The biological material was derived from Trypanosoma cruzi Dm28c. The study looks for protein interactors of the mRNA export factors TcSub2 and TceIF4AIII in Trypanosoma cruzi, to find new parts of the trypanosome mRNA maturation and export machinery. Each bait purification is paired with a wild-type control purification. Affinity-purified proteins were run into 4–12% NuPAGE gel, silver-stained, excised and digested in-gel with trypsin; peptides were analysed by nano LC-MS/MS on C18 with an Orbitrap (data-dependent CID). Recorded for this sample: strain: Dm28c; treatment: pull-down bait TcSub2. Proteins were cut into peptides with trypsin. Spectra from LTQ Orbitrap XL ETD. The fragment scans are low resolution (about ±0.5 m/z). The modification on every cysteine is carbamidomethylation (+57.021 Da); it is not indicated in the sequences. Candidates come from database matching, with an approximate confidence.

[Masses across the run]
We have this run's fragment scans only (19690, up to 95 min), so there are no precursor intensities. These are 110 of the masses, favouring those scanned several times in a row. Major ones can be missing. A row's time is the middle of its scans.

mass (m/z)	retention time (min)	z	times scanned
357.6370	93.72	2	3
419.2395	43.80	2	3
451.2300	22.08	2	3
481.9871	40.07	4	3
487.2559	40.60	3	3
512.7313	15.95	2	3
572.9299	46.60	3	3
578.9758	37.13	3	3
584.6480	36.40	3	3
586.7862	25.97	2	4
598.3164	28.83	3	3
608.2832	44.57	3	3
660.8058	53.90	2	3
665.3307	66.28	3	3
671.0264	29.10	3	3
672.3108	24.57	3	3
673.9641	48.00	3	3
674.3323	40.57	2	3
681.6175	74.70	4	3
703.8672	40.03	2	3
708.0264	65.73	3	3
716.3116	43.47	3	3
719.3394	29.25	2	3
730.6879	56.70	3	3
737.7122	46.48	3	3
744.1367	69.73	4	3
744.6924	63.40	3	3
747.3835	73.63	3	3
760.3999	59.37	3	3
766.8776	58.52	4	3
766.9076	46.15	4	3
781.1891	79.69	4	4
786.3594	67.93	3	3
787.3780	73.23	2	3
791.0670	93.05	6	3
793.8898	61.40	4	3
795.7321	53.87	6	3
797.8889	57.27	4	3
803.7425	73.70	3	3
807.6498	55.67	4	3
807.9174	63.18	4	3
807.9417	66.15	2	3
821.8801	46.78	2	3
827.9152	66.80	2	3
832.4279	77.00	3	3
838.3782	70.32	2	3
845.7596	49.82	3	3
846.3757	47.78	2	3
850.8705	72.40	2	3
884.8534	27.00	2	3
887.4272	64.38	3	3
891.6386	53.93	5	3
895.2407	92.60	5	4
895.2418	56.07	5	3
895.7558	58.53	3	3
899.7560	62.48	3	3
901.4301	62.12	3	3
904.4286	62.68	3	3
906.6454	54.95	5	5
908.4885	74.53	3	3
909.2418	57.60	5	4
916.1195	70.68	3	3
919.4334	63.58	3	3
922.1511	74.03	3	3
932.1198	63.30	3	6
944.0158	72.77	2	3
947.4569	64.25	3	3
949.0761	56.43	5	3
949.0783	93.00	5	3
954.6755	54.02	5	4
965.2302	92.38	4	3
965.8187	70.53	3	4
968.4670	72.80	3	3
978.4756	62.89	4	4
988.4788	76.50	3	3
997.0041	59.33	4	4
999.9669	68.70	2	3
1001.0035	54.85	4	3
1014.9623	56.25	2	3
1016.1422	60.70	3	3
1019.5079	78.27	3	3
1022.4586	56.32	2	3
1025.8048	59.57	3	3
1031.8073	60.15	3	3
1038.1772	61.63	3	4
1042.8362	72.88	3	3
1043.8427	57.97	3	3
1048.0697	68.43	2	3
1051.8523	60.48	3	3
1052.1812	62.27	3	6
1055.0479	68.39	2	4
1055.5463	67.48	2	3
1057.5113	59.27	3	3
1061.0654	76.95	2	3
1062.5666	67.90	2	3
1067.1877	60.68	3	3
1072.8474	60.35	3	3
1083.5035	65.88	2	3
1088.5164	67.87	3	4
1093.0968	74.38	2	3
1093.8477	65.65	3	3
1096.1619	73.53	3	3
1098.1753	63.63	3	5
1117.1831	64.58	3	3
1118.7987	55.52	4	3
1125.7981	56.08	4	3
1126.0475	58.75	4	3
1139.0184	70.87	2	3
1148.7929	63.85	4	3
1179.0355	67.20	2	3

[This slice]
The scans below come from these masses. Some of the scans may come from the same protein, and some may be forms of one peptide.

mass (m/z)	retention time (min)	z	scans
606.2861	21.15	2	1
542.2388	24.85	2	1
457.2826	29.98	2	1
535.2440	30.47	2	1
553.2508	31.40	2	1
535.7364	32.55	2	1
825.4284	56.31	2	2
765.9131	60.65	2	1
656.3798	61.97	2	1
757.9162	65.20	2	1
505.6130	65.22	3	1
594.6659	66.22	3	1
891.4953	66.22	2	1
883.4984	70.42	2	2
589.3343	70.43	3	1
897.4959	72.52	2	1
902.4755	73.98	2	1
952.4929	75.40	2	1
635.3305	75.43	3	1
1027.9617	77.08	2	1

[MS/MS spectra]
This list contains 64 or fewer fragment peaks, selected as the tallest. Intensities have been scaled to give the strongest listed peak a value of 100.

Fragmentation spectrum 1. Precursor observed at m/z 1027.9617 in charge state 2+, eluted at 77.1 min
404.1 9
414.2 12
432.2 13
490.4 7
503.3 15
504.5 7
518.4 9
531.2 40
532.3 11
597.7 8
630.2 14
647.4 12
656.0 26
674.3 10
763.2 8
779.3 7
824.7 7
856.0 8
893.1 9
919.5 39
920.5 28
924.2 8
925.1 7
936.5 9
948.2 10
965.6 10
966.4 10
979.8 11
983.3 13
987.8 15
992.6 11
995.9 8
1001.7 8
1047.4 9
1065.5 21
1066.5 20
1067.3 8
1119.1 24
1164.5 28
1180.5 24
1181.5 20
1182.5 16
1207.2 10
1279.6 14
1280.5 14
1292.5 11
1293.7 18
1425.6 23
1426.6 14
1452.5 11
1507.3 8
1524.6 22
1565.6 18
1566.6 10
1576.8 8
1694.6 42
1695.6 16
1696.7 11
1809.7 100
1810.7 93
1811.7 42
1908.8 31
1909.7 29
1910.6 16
Candidates, best first: unidentified

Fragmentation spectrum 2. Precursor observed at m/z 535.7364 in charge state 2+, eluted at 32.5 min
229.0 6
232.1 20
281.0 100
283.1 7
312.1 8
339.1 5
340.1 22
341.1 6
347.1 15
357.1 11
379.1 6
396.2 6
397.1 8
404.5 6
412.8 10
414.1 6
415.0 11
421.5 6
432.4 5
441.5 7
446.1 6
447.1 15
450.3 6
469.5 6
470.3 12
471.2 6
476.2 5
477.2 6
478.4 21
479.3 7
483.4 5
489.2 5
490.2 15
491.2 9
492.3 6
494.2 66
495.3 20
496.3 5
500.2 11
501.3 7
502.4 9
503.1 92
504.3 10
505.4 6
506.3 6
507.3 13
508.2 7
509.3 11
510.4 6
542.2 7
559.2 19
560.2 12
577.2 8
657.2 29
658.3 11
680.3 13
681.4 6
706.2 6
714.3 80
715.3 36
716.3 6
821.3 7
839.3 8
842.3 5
Candidates, best first: {"GGGGQGYFN(deam)GR": "confident, 99%"}
Protein: RNA helicase (TCDM_07268, V5BEY7)
Matched peaks: 229.0 (b4), 232.1 (y2), 339.1 (b5-H2O), 340.1 (b5-NH3), 347.1 (y3), 357.1 (b5), 396.2 (b6-H2O), 397.1 (b6-NH3), 414.1 (b6), 476.2 (y4-H2O), 477.2 (y4-NH3), 494.2 (y4), 495.3 (y4 13C), 507.3 (y10 2+), 559.2 (b7-H2O), 577.2 (b7), 657.2 (y5), 658.3 (y5 13C), 706.2 (b8-H2O), 714.3 (y6), 715.3 (y6 13C), 821.3 (b9-H2O), 839.3 (b9), 842.3 (y7)

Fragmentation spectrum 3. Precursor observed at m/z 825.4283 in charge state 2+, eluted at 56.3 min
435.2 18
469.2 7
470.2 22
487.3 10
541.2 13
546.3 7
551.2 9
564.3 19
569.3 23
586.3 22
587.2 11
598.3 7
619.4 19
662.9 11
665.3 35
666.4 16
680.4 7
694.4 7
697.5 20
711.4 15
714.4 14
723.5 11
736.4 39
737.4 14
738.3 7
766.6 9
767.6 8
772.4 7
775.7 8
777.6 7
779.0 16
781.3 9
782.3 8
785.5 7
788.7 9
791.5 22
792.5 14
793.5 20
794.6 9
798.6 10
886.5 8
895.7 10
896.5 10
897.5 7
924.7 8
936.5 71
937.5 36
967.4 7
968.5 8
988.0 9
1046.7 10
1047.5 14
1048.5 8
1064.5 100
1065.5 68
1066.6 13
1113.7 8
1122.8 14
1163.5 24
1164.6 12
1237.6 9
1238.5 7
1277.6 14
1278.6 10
Candidates, best first: {"VSGENVQLSATELFR": "confident, 99%"}
Protein: MI domain-containing protein (TCDM_02186, V5DNB7)
Matched peaks: 435.2 (y3), 469.2 (b5-H2O), 470.2 (b5-NH3), 487.3 (b5), 546.3 (y4-H2O), 564.3 (y4), 569.3 (b6-NH3), 586.3 (b6), 587.2 (b6 13C), 665.3 (y5), 666.4 (y5 13C), 714.4 (b7), 736.4 (y6), 737.4 (y6 13C), 896.5 (b9-H2O), 936.5 (y8), 937.5 (y8 13C), 967.4 (b10-H2O), 968.5 (b10-NH3), 1047.5 (y9-NH3), 1048.5 (y9-NH3 13C), 1064.5 (y9), 1065.5 (y9 13C), 1163.5 (y10), 1164.6 (y10 13C), 1277.6 (y11), 1278.6 (y11 13C)

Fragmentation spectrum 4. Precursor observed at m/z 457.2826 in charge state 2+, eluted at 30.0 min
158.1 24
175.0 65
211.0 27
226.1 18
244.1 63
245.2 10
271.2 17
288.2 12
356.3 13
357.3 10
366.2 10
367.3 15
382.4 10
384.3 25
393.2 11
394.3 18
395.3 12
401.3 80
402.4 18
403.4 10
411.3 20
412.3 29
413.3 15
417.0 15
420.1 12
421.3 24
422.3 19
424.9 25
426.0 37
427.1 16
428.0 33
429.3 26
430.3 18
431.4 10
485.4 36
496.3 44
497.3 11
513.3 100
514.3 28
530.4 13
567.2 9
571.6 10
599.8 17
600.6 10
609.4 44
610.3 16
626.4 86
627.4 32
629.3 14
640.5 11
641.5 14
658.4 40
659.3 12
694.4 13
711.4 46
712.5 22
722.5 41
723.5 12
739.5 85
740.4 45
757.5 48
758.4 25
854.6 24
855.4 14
Candidates, best first: {"RVQELLR": "confident, 99%"}
Protein: Ribosomal protein L36 (TCDM_14524, V5BDJ2)
Matched peaks: 158.1 (y1-NH3), 175.0 (y1), 271.2 (y2-NH3), 288.2 (y2), 356.3 (a3), 366.2 (b3-H2O), 367.3 (b3-NH3), 384.3 (b3), 401.3 (y3), 402.4 (y3 13C), 496.3 (b4-NH3), 497.3 (b4-NH3 13C), 513.3 (b4), 514.3 (b4 13C), 530.4 (y4), 609.4 (b5-NH3), 610.3 (b5-NH3 13C), 626.4 (b5), 627.4 (b5 13C), 658.4 (y5), 659.3 (y5 13C), 722.5 (b6-NH3), 723.5 (b6-NH3 13C), 739.5 (b6), 740.4 (b6 13C), 757.5 (y6), 758.4 (y6 13C)

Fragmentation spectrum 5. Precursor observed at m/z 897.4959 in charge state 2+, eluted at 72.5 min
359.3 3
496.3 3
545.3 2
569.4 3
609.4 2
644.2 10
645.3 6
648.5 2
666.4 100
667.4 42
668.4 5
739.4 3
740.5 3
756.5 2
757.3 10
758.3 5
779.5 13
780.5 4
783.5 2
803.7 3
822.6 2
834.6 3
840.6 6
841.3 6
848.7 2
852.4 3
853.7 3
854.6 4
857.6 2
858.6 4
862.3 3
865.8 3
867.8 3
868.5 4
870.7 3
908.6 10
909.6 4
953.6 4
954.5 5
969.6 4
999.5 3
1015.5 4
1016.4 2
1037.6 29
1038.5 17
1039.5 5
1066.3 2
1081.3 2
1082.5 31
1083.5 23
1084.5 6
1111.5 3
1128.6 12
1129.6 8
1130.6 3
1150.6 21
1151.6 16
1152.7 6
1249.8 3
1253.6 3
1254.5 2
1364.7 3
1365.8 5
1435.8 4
Candidates, best first: {"GMQLDVIET(fo)LPPIIAR": "probable, 90%"}
Protein: RNA helicase (TCDM_07268, V5BEY7)
Matched peaks: 359.3 (y3), 545.3 (b5), 569.4 (y5), 644.2 (b6), 645.3 (b6 13C), 666.4 (y6), 667.4 (y6 13C), 740.5 (b7-NH3), 757.3 (b7), 758.3 (b7 13C), 779.5 (y7), 780.5 (y7 13C), 908.6 (y8), 909.6 (y8 13C), 1015.5 (b9), 1016.4 (b9 13C), 1037.6 (y9), 1038.5 (y9 13C), 1111.5 (b10-NH3), 1128.6 (b10), 1129.6 (b10 13C), 1150.6 (y10), 1151.6 (y10 13C), 1249.8 (y11), 1364.7 (y12), 1435.8 (b13)

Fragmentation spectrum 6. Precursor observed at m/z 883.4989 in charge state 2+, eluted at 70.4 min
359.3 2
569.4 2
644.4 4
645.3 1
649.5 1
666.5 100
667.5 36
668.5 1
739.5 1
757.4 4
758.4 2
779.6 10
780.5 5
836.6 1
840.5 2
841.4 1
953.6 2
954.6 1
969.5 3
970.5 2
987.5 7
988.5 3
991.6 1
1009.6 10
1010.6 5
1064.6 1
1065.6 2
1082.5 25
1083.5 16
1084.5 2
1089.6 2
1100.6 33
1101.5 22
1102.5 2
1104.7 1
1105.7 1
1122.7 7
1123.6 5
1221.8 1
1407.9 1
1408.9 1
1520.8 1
Against scan 5, this peptide measures about 27.99 Da lighter. The peaks in common include scan 5's b6, b7, y3, y5, y6 and y7. Moved by the same mass: scan 5's b9 to 987.5, b10 to 1100.6, y9 to 1009.6, y10 to 1122.7.
Candidates, best first: {"GMQLDVIETLPPIIAR": "confident, 98%"}
Protein: RNA helicase (TCDM_07268, V5BEY7)
Matched peaks: 359.3 (y3), 569.4 (y5), 644.4 (b6), 645.3 (b6 13C), 666.5 (y6), 667.5 (y6 13C), 757.4 (b7), 758.4 (b7 13C), 779.6 (y7), 969.5 (b9-H2O), 987.5 (b9), 988.5 (b9 13C), 1009.6 (y9), 1010.6 (y9 13C), 1082.5 (b10-H2O), 1100.6 (b10), 1101.5 (b10 13C), 1122.7 (y10), 1123.6 (y10 13C)

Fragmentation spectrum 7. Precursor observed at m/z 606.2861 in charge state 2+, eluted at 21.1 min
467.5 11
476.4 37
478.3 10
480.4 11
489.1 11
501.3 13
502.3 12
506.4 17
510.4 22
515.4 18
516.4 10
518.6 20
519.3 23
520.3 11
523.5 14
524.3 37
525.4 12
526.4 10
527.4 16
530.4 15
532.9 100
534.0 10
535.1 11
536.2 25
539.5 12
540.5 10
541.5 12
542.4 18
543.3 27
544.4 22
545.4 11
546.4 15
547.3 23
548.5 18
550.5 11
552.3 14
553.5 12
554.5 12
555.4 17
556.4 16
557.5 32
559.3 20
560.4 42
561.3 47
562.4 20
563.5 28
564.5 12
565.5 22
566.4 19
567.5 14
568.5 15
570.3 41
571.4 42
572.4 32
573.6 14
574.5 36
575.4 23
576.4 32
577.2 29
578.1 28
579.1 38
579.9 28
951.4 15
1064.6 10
Candidates, best first: {"KHAAQANDDLE": "probable, 90%"}
Protein: Putative calpain-like cysteine peptidase (C4B63_22g764c, A0A2V2VJT6)
Matched peaks: 476.4 (b9 2+), 519.3 (b5-NH3), 532.9 (b10 2+), 536.2 (b5), 951.4 (b9), 1064.6 (b10)

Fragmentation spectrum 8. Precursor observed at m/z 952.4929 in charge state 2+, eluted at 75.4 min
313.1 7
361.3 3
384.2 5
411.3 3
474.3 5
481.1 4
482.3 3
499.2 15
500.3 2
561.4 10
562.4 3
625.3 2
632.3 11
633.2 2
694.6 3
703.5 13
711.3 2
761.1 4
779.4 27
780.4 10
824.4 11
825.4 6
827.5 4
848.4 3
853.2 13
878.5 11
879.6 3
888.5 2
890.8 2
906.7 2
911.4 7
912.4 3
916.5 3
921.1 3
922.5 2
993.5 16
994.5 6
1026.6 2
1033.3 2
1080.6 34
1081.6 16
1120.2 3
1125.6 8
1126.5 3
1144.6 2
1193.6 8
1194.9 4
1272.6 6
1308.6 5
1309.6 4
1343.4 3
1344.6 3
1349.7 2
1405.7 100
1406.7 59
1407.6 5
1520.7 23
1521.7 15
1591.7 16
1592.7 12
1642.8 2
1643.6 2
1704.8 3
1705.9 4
Candidates, best first: {"AQLADPDLSDVFASLVSR": "confident, 99%"}
Protein: MI domain-containing protein (TCDM_02186, V5DNB7)
Matched peaks: 313.1 (b3), 361.3 (y3), 384.2 (b4), 474.3 (y4), 499.2 (b5), 500.3 (b5 13C), 561.4 (y5), 562.4 (y5 13C), 632.3 (y6), 633.2 (y6 13C), 703.5 (y13 2+), 711.3 (b7), 761.1 (y14 2+), 779.4 (y7), 780.4 (y7 13C), 824.4 (b8), 825.4 (b8 13C), 853.2 (y16 2+), 878.5 (y8), 879.6 (y8 13C), 911.4 (b9), 912.4 (b9 13C), 993.5 (y9), 994.5 (y9 13C), 1026.6 (b10), 1080.6 (y10), 1081.6 (y10 13C), 1125.6 (b11), 1126.5 (b11 13C), 1193.6 (y11), 1272.6 (b12), 1308.6 (y12), 1309.6 (y12 13C), 1405.7 (y13), 1406.7 (y13 13C), 1520.7 (y14), 1521.7 (y14 13C), 1591.7 (y15), 1592.7 (y15 13C), 1642.8 (b16), 1643.6 (b16 13C), 1704.8 (y16), 1705.9 (y16 13C)

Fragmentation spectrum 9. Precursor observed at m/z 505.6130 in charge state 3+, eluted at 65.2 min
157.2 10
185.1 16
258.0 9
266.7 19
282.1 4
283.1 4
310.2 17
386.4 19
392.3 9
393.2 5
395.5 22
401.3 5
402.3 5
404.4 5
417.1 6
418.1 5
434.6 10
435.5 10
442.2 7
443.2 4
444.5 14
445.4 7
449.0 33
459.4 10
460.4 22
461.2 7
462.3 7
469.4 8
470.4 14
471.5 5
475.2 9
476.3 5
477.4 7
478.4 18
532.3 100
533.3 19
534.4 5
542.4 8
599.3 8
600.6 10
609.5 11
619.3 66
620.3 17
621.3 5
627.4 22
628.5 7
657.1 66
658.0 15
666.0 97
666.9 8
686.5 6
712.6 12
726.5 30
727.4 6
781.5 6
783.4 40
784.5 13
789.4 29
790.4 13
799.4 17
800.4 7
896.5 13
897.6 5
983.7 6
Candidates, best first: {"AIITDLVGLSPMER": "confident, 99%"}
Protein: Ribosomal protein L36 (TCDM_14524, V5BDJ2)
Matched peaks: 157.2 (a2 or y1-H2O), 185.1 (b2), 266.7 (y4 2+), 310.2 (y5 2+), 386.4 (y7-H2O 2+), 392.3 (b8 2+), 395.5 (y7 2+), 417.1 (y3-H2O), 449.0 (b9 2+), 532.3 (y4), 533.3 (y4 13C), 609.5 (y11 2+), 619.3 (y5), 620.3 (y5 13C), 627.4 (b6), 628.5 (b6 13C), 657.1 (y12-H2O 2+), 666.0 (y12 2+), 726.5 (b7), 727.4 (b7 13C), 783.4 (b8), 784.5 (b8 13C), 789.4 (y7), 790.4 (y7 13C), 896.5 (b9), 897.6 (b9 13C), 983.7 (b10)

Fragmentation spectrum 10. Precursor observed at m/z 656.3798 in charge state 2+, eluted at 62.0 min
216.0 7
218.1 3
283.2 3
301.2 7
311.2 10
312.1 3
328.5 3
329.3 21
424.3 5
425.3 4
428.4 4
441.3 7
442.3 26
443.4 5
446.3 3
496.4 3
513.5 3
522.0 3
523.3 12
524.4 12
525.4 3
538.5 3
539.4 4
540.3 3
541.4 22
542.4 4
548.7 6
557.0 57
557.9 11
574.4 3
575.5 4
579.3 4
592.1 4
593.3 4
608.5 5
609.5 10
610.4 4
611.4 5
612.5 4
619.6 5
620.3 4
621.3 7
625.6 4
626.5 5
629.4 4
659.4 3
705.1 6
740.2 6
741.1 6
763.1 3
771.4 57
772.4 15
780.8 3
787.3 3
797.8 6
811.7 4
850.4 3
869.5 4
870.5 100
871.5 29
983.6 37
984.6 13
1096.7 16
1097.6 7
Candidates, best first: {"NTLIVLPDLDAK": "probable, 95%"}
Protein: Mitochondrial structure specific endonuclease I (SSE-1) (TCDM_04236, V5BLX0)
Matched peaks: 218.1 (y2), 301.2 (a3), 311.2 (b3-H2O), 329.3 (b3), 424.3 (b4-H2O), 442.3 (b4), 443.4 (b4 13C), 446.3 (y4), 523.3 (b5-H2O), 524.4 (b5-NH3), 525.4 (b5-NH3 13C), 541.4 (b5), 542.4 (b5 13C), 626.5 (a6), 771.4 (y7), 772.4 (y7 13C), 870.5 (y8), 871.5 (y8 13C), 983.6 (y9), 984.6 (y9 13C), 1096.7 (y10), 1097.6 (y10 13C)

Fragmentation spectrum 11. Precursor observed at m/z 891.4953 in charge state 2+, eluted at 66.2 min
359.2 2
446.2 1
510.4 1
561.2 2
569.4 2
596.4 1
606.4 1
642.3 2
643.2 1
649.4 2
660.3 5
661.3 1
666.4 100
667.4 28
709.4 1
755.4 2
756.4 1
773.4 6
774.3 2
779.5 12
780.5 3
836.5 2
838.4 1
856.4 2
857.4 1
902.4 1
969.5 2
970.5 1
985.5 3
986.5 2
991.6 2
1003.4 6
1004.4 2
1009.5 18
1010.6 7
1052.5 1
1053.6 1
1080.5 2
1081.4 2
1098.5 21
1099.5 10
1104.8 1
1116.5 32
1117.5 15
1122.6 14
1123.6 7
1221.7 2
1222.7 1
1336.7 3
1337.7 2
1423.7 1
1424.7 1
Relative to scan 6, the neutral mass is about 15.99 Da heavier. The peaks in common include scan 6's y3, y5, y6, y7, y9 and y10. Moved by the same mass: that scan's b6 to 660.3, b7 to 773.4, b9 to 1003.4, b10 to 1116.5.
Candidates, best first: {"GM(ox)QLDVIETLPPIIAR": "confident, 99%"}
Protein: RNA helicase (TCDM_07268, V5BEY7)
Matched peaks: 359.2 (y3), 569.4 (y5), 649.4 (y6-NH3), 660.3 (b6), 661.3 (b6 13C), 666.4 (y6), 667.4 (y6 13C), 755.4 (b7-H2O), 773.4 (b7), 774.3 (b7 13C), 779.5 (y7), 780.5 (y7 13C), 985.5 (b9-H2O), 1003.4 (b9), 1004.4 (b9 13C), 1009.5 (y9), 1010.6 (y9 13C), 1098.5 (b10-H2O), 1116.5 (b10), 1117.5 (b10 13C), 1122.6 (y10), 1123.6 (y10 13C), 1221.7 (y11), 1222.7 (y11 13C), 1336.7 (y12), 1337.7 (y12 13C)

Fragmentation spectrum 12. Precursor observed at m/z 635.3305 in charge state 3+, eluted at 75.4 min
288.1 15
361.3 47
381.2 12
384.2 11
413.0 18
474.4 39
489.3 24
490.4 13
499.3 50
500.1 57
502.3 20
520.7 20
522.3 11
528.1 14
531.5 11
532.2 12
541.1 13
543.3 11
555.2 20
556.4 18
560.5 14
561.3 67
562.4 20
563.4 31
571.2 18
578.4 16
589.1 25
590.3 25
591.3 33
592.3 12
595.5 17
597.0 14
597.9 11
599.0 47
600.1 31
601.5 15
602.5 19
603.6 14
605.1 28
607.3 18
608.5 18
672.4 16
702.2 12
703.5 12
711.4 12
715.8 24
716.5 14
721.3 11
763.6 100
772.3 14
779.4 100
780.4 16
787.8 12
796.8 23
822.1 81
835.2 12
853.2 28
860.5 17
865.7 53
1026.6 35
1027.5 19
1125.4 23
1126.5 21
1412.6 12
The same neutral mass as scan 8, at another charge and at about the same time. The peaks in common include that scan's b10, b11, y3, y4, y5, y7, y13 2+ and y16 2+.
Candidates, best first: {"AQLADPDLSDVFASLVSR": "confident, 99%"}
Protein: MI domain-containing protein (TCDM_02186, V5DNB7)
Matched peaks: 361.3 (y3), 384.2 (b4), 474.4 (y4), 499.3 (b5), 541.1 (y10 2+), 543.3 (y5-H2O), 561.3 (y5), 562.4 (y5 13C), 563.4 (b11 2+), 672.4 (b13 2+), 703.5 (y13 2+), 711.4 (b7), 715.8 (b14 2+), 763.6 (b15-H2O 2+), 772.3 (b15 2+), 779.4 (y7), 780.4 (y7 13C), 822.1 (b16 2+), 853.2 (y16 2+), 860.5 (y8-H2O), 865.7 (b17 2+), 1026.6 (b10), 1027.5 (b10 13C), 1125.4 (b11), 1126.5 (b11 13C), 1412.6 (b14-H2O)

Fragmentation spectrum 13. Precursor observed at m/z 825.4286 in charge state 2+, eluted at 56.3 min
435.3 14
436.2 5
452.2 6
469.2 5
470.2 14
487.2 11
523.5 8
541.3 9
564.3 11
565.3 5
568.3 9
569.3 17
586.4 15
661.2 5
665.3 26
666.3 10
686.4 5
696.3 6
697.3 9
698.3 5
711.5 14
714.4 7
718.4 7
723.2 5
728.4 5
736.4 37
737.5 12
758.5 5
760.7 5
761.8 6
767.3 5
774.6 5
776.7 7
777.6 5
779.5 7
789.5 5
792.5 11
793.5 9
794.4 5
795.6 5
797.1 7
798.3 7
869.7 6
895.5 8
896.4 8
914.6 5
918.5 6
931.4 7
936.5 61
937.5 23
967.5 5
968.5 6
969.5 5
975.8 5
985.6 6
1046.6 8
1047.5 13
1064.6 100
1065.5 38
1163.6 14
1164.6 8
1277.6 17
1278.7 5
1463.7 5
Same precursor as scan 3 and at about the same time. The peaks in common include that scan's y3, y4, y5, y6, y8, y9, y10 and y11.
Candidates, best first: {"VSGENVQLSATELFR": "confident, 98%"}
Protein: MI domain-containing protein (TCDM_02186, V5DNB7)
Matched peaks: 435.3 (y3), 436.2 (y3 13C), 469.2 (b5-H2O), 470.2 (b5-NH3), 487.2 (b5), 564.3 (y4), 565.3 (y4 13C), 568.3 (b6-H2O), 569.3 (b6-NH3), 586.4 (b6), 665.3 (y5), 666.3 (y5 13C), 686.4 (a7), 696.3 (b7-H2O), 697.3 (b7-NH3), 698.3 (b7-NH3 13C), 714.4 (b7), 718.4 (y6-H2O), 736.4 (y6), 737.5 (y6 13C), 914.6 (b9), 918.5 (y8-H2O), 936.5 (y8), 937.5 (y8 13C), 967.5 (b10-H2O), 968.5 (b10-NH3), 985.6 (b10), 1046.6 (y9-H2O), 1047.5 (y9-NH3), 1064.6 (y9), 1065.5 (y9 13C), 1163.6 (y10), 1164.6 (y10 13C), 1277.6 (y11), 1278.7 (y11 13C), 1463.7 (y13)

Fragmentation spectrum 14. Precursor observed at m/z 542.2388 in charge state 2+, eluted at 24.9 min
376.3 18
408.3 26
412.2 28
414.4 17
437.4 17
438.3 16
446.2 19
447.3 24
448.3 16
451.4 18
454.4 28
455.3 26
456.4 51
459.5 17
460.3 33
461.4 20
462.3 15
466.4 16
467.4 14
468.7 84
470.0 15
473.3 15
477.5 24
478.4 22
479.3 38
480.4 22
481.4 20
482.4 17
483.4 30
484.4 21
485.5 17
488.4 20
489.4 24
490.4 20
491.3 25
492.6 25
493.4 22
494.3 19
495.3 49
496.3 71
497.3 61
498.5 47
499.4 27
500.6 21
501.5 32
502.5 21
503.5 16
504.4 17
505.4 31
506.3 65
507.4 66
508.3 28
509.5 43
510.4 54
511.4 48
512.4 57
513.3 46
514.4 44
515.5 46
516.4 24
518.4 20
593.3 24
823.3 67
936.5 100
Relative to scan 7, this peptide measures about 128.09 Da lighter. Shifted by that mass: scan 7's b5 to 408.3 (b4 here), b9 to 823.3 (b8 here), b10 to 936.5 (b9 here).
Candidates, best first: {"HAAQANDDLE": "confident, 98%"}
Protein: Putative calpain-like cysteine peptidase (C4B63_22g764c, A0A2V2VJT6)
Matched peaks: 376.3 (y3), 408.3 (b4), 479.3 (b5), 491.3 (y4), 593.3 (b6), 823.3 (b8), 936.5 (b9)

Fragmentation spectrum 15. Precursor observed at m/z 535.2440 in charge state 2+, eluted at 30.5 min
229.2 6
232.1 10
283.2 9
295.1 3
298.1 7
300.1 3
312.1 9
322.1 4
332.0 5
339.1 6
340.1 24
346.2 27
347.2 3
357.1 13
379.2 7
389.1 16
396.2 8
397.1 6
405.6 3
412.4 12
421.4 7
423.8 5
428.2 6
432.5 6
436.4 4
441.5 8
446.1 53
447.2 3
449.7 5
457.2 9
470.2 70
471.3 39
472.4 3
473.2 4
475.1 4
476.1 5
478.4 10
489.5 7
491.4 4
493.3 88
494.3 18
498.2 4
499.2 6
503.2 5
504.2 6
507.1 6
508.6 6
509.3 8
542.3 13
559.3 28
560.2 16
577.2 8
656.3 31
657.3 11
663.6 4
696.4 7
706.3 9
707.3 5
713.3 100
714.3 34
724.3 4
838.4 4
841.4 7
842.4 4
Relative to scan 2, the neutral mass is about 0.98 Da lighter. The peaks in common include that scan's b4, b5, b7 and y2.
Candidates, best first: {"GGGGQGYFNGR": "confident, 99%"}
Protein: RNA helicase (TCDM_07268, V5BEY7)
Matched peaks: 229.2 (b4), 232.1 (y2), 339.1 (b5-H2O), 340.1 (b5-NH3), 346.2 (y3), 357.1 (b5), 396.2 (b6-H2O), 478.4 (y9 2+), 493.3 (y4), 494.3 (y4 13C), 559.3 (b7-H2O), 577.2 (b7), 656.3 (y5), 657.3 (y5 13C), 706.3 (b8-H2O), 713.3 (y6), 714.3 (y6 13C), 724.3 (b8), 838.4 (b9), 841.4 (y7), 842.4 (y7 13C)

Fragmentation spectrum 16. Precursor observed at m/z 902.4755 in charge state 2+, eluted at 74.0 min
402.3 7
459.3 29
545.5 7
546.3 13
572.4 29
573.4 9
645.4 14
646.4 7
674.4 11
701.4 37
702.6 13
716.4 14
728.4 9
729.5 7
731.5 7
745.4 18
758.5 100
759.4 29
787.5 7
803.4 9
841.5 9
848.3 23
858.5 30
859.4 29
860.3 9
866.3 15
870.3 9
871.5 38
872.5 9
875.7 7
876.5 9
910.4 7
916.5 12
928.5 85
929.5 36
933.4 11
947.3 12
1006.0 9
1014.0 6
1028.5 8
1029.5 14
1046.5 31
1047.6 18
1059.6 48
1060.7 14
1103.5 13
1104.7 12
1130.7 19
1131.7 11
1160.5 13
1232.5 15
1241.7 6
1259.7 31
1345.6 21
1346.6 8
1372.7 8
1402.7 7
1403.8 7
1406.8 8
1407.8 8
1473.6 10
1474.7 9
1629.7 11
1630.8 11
Candidates, best first: {"AVNLFEAMGLGELGAGVR": "confident, 99%"}
Protein: MI domain-containing protein (TCDM_02186, V5DNB7)
Matched peaks: 402.3 (y4), 459.3 (y5), 545.5 (b5), 572.4 (y6), 573.4 (y6 13C), 674.4 (b6), 701.4 (y7), 702.6 (y7 13C), 728.4 (b7-NH3), 745.4 (b7), 758.5 (y8), 759.4 (y8 13C), 858.5 (b8-H2O), 871.5 (y9), 872.5 (y9 13C), 876.5 (b8), 910.4 (y10-H2O), 916.5 (b9-NH3), 928.5 (y10), 929.5 (y10 13C), 933.4 (b9), 1028.5 (b10-H2O), 1029.5 (b10-NH3), 1046.5 (b10), 1047.6 (b10 13C), 1059.6 (y11), 1060.7 (y11 13C), 1103.5 (b11), 1130.7 (y12), 1131.7 (y12 13C), 1232.5 (b12), 1241.7 (y13-H2O), 1259.7 (y13), 1345.6 (b13), 1346.6 (b13 13C), 1402.7 (b14), 1403.8 (b14 13C), 1406.8 (y14), 1407.8 (y14 13C), 1473.6 (b15), 1474.7 (b15 13C), 1629.7 (b17), 1630.8 (b17 13C)

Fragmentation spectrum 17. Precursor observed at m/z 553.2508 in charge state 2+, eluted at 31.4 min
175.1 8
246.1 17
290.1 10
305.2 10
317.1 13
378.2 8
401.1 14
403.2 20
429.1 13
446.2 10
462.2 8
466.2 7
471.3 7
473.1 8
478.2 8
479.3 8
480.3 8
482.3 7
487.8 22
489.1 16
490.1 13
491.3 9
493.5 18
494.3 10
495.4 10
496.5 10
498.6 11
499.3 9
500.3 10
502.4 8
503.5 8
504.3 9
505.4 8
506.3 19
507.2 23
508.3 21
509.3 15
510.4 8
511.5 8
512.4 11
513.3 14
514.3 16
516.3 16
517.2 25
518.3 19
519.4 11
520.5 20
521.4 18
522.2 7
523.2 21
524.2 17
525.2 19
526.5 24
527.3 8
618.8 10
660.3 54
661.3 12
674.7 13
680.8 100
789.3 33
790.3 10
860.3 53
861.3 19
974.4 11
Candidates, best first: {"MNAEEQLDR": "confident, 99%"}
Protein: MI domain-containing protein (TCDM_02186, V5DNB7)
Matched peaks: 175.1 (y1), 246.1 (b2), 290.1 (y2), 317.1 (b3), 403.2 (y3), 429.1 (b4-NH3), 446.2 (b4), 487.8 (y8 2+), 513.3 (y4-H2O), 660.3 (y5), 661.3 (y5 13C), 789.3 (y6), 790.3 (y6 13C), 860.3 (y7), 861.3 (y7 13C), 974.4 (y8)

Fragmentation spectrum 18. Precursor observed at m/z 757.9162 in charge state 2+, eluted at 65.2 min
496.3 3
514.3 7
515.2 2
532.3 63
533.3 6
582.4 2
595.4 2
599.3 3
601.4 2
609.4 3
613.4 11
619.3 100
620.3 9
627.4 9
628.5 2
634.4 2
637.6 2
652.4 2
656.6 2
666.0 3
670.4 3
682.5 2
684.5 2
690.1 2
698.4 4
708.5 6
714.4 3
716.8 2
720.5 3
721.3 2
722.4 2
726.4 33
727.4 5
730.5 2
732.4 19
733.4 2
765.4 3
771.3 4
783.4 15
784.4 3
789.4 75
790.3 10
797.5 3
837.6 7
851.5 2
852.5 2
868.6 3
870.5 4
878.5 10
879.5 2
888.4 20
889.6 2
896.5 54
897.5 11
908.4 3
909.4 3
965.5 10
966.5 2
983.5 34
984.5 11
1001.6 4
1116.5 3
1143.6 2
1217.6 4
Same neutral mass as scan 9, in a different charge state and at about the same time. Shared peaks include scan 9's b7, b8, b9, b10, y4, y5, y7 and y12 2+.
Candidates, best first: {"AIITDLVGLSPMER": "confident, 99%"}
Protein: Ribosomal protein L36 (TCDM_14524, V5BDJ2)
Matched peaks: 496.3 (b5-H2O), 532.3 (y4), 533.3 (y4 13C), 599.3 (a6), 619.3 (y5), 620.3 (y5 13C), 627.4 (b6), 628.5 (b6 13C), 666.0 (y12 2+), 698.4 (a7), 708.5 (b7-H2O), 714.4 (y6-H2O), 726.4 (b7), 727.4 (b7 13C), 732.4 (y6), 733.4 (y6 13C), 765.4 (b8-H2O), 783.4 (b8), 784.4 (b8 13C), 789.4 (y7), 790.3 (y7 13C), 870.5 (y8-H2O), 878.5 (b9-H2O), 879.5 (b9-H2O 13C), 888.4 (y8), 889.6 (y8 13C), 896.5 (b9), 897.5 (b9 13C), 965.5 (b10-H2O), 966.5 (b10-H2O 13C), 983.5 (b10), 1001.6 (y9), 1116.5 (y10), 1217.6 (y11)

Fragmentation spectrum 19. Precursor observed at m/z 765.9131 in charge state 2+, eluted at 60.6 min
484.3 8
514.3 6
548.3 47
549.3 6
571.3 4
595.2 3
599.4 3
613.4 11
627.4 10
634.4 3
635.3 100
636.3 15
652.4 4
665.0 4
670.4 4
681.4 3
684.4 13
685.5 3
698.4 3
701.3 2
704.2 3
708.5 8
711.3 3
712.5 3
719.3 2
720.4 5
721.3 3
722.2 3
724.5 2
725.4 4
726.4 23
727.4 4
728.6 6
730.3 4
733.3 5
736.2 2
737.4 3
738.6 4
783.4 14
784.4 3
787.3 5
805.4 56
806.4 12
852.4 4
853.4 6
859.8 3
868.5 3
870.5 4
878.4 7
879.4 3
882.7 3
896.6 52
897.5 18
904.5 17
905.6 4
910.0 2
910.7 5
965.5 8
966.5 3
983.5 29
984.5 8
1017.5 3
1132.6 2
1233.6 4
Compared with scan 18, the neutral mass is about 15.99 Da heavier. Recurring here: that scan's b6, b7, b8, b9 and b10. Shifted by that mass: scan 18's y4 to 548.3, y5 to 635.3, y7 to 805.4, y8 to 904.5, y9 to 1017.5.
Candidates, best first: {"AIITDLVGLSPM(ox)ER": "confident, 99%"}
Protein: Ribosomal protein L36 (TCDM_14524, V5BDJ2)
Matched peaks: 514.3 (b5), 548.3 (y4), 549.3 (y4 13C), 599.4 (a6), 627.4 (b6), 635.3 (y5), 636.3 (y5 13C), 698.4 (a7), 708.5 (b7-H2O), 726.4 (b7), 727.4 (b7 13C), 783.4 (b8), 784.4 (b8 13C), 787.3 (y7-H2O), 805.4 (y7), 806.4 (y7 13C), 868.5 (a9), 878.4 (b9-H2O), 879.4 (b9-H2O 13C), 896.6 (b9), 897.5 (b9 13C), 904.5 (y8), 905.6 (y8 13C), 965.5 (b10-H2O), 966.5 (b10-H2O 13C), 983.5 (b10), 984.5 (b10 13C), 1017.5 (y9), 1132.6 (y10), 1233.6 (y11)

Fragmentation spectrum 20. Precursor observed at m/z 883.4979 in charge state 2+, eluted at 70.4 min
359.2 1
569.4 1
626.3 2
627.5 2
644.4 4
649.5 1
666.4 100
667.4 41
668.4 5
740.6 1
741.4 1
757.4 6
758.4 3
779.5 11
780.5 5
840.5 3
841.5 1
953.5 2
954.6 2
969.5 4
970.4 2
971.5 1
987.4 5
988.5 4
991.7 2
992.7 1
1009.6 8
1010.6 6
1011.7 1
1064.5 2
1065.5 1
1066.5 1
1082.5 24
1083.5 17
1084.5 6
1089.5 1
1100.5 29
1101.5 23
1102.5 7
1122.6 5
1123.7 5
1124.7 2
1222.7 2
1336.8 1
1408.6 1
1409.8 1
The same precursor as scan 6 and at about the same time. Shared peaks include scan 6's b9, b10, y3, y5, y6, y7, y9 and y10.
Candidates, best first: {"GMQLDVIETLPPIIAR": "probable, 90%"}
Protein: RNA helicase (TCDM_07268, V5BEY7)
Matched peaks: 359.2 (y3), 569.4 (y5), 626.3 (b6-H2O), 644.4 (b6), 666.4 (y6), 667.4 (y6 13C), 757.4 (b7), 758.4 (b7 13C), 779.5 (y7), 969.5 (b9-H2O), 987.4 (b9), 1009.6 (y9), 1010.6 (y9 13C), 1082.5 (b10-H2O), 1100.5 (b10), 1101.5 (b10 13C), 1122.6 (y10)

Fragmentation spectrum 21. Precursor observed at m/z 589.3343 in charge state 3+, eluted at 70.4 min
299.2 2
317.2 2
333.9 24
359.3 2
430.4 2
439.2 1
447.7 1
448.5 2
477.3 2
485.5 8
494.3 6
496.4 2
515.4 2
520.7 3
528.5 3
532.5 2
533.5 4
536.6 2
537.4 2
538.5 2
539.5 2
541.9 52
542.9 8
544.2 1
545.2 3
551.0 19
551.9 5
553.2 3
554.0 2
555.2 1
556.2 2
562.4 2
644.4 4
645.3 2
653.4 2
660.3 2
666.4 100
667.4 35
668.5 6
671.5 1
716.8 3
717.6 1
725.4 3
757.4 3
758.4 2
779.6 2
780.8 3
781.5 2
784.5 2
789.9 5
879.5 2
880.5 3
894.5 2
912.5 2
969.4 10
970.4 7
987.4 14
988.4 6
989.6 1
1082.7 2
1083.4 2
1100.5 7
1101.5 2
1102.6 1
The same neutral mass as scan 20, at another charge and at about the same time. Recurring here: scan 20's b6, b7, b9, b10 and y6.
Candidates, best first: {"GMQLDVIETLPPIIAR": "confident, 99%"}
Protein: RNA helicase (TCDM_07268, V5BEY7)
Matched peaks: 299.2 (b3-H2O), 317.2 (b3), 333.9 (y6 2+), 494.3 (b9 2+), 541.9 (b10-H2O 2+), 545.2 (b5), 551.0 (b10 2+), 644.4 (b6), 645.3 (b6 13C), 666.4 (y6), 667.4 (y6 13C), 725.4 (y13 2+), 757.4 (b7), 758.4 (b7 13C), 880.5 (y8), 969.4 (b9-H2O), 987.4 (b9), 988.4 (b9 13C), 1100.5 (b10), 1101.5 (b10 13C)

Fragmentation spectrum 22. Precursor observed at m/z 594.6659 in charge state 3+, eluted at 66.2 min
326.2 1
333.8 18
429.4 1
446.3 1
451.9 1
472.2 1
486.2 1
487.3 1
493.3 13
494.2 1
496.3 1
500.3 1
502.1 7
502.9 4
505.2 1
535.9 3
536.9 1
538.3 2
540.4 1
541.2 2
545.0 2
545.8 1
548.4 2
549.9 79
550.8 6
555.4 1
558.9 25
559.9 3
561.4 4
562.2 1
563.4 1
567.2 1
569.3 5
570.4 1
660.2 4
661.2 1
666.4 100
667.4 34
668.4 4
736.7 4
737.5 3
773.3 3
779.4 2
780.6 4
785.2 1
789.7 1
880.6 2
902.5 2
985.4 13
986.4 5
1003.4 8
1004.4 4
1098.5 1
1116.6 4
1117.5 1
Same neutral mass as scan 11, in a different charge state and at about the same time. The peaks in common include that scan's b6, b7, b9, b10, y5 and y6.
Candidates, best first: {"GM(ox)QLDVIETLPPIIAR": "confident, 99%"}
Protein: RNA helicase (TCDM_07268, V5BEY7)
Matched peaks: 333.8 (y6 2+), 493.3 (b9-H2O 2+), 549.9 (b10-H2O 2+), 558.9 (b10 2+), 561.4 (b5), 562.2 (b5 13C), 569.3 (y5), 570.4 (y5 13C), 660.2 (b6), 661.2 (b6 13C), 666.4 (y6), 667.4 (y6 13C), 773.3 (b7), 780.6 (y14-H2O 2+), 902.5 (b8), 985.4 (b9-H2O), 1003.4 (b9), 1004.4 (b9 13C), 1116.6 (b10), 1117.5 (b10 13C)

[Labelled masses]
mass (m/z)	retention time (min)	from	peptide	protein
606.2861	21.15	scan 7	KHAAQANDDLE	Putative calpain-like cysteine peptidase (A0A2V2VJT6)
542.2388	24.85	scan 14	HAAQANDDLE	Putative calpain-like cysteine peptidase (A0A2V2VJT6)
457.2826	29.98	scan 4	RVQELLR	Ribosomal protein L36 (V5BDJ2)
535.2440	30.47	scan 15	GGGGQGYFNGR	RNA helicase (V5BEY7)
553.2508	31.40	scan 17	MNAEEQLDR	MI domain-containing protein (V5DNB7)
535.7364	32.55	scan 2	GGGGQGYFN(deam)GR	RNA helicase (V5BEY7)
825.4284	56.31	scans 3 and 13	VSGENVQLSATELFR	MI domain-containing protein (V5DNB7)
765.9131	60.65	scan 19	AIITDLVGLSPM(ox)ER	Ribosomal protein L36 (V5BDJ2)
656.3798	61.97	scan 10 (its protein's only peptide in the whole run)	NTLIVLPDLDAK	Mitochondrial structure specific endonuclease I (SSE-1) (V5BLX0) (rests on one peptide)
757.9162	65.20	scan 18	AIITDLVGLSPMER	Ribosomal protein L36 (V5BDJ2)
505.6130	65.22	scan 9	AIITDLVGLSPMER	Ribosomal protein L36 (V5BDJ2)
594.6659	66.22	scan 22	GM(ox)QLDVIETLPPIIAR	RNA helicase (V5BEY7)
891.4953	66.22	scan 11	GM(ox)QLDVIETLPPIIAR	RNA helicase (V5BEY7)
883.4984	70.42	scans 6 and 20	GMQLDVIETLPPIIAR	RNA helicase (V5BEY7)
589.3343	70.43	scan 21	GMQLDVIETLPPIIAR	RNA helicase (V5BEY7)
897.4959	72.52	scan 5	GMQLDVIET(fo)LPPIIAR	RNA helicase (V5BEY7)
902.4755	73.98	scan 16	AVNLFEAMGLGELGAGVR	MI domain-containing protein (V5DNB7)
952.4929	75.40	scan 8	AQLADPDLSDVFASLVSR	MI domain-containing protein (V5DNB7)
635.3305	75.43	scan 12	AQLADPDLSDVFASLVSR	MI domain-containing protein (V5DNB7)
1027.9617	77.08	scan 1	not assigned	-

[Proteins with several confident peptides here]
- Scans 2, 5, 6, 11, 15, 20, 21 and 22: 2 peptides of RNA helicase (TCDM_07268, V5BEY7). These scans cover residues 568-583 and 591-601 of its 616 residues.
- Scans 3, 8, 12, 13, 16 and 17: 4 peptides of MI domain-containing protein (TCDM_02186, V5DNB7). These scans cover residues 86-100, 117-134, 301-309 and 567-584 of its 632 residues.
- Scans 4, 9, 18 and 19: 2 peptides of Ribosomal protein L36 (TCDM_14524, V5BDJ2). These scans cover residues 55-75 of its 114 residues.
- Scans 7 and 14: 2 peptides of Putative calpain-like cysteine peptidase (C4B63_22g764c, A0A2V2VJT6). These scans cover residues 137-147 of its 147 residues.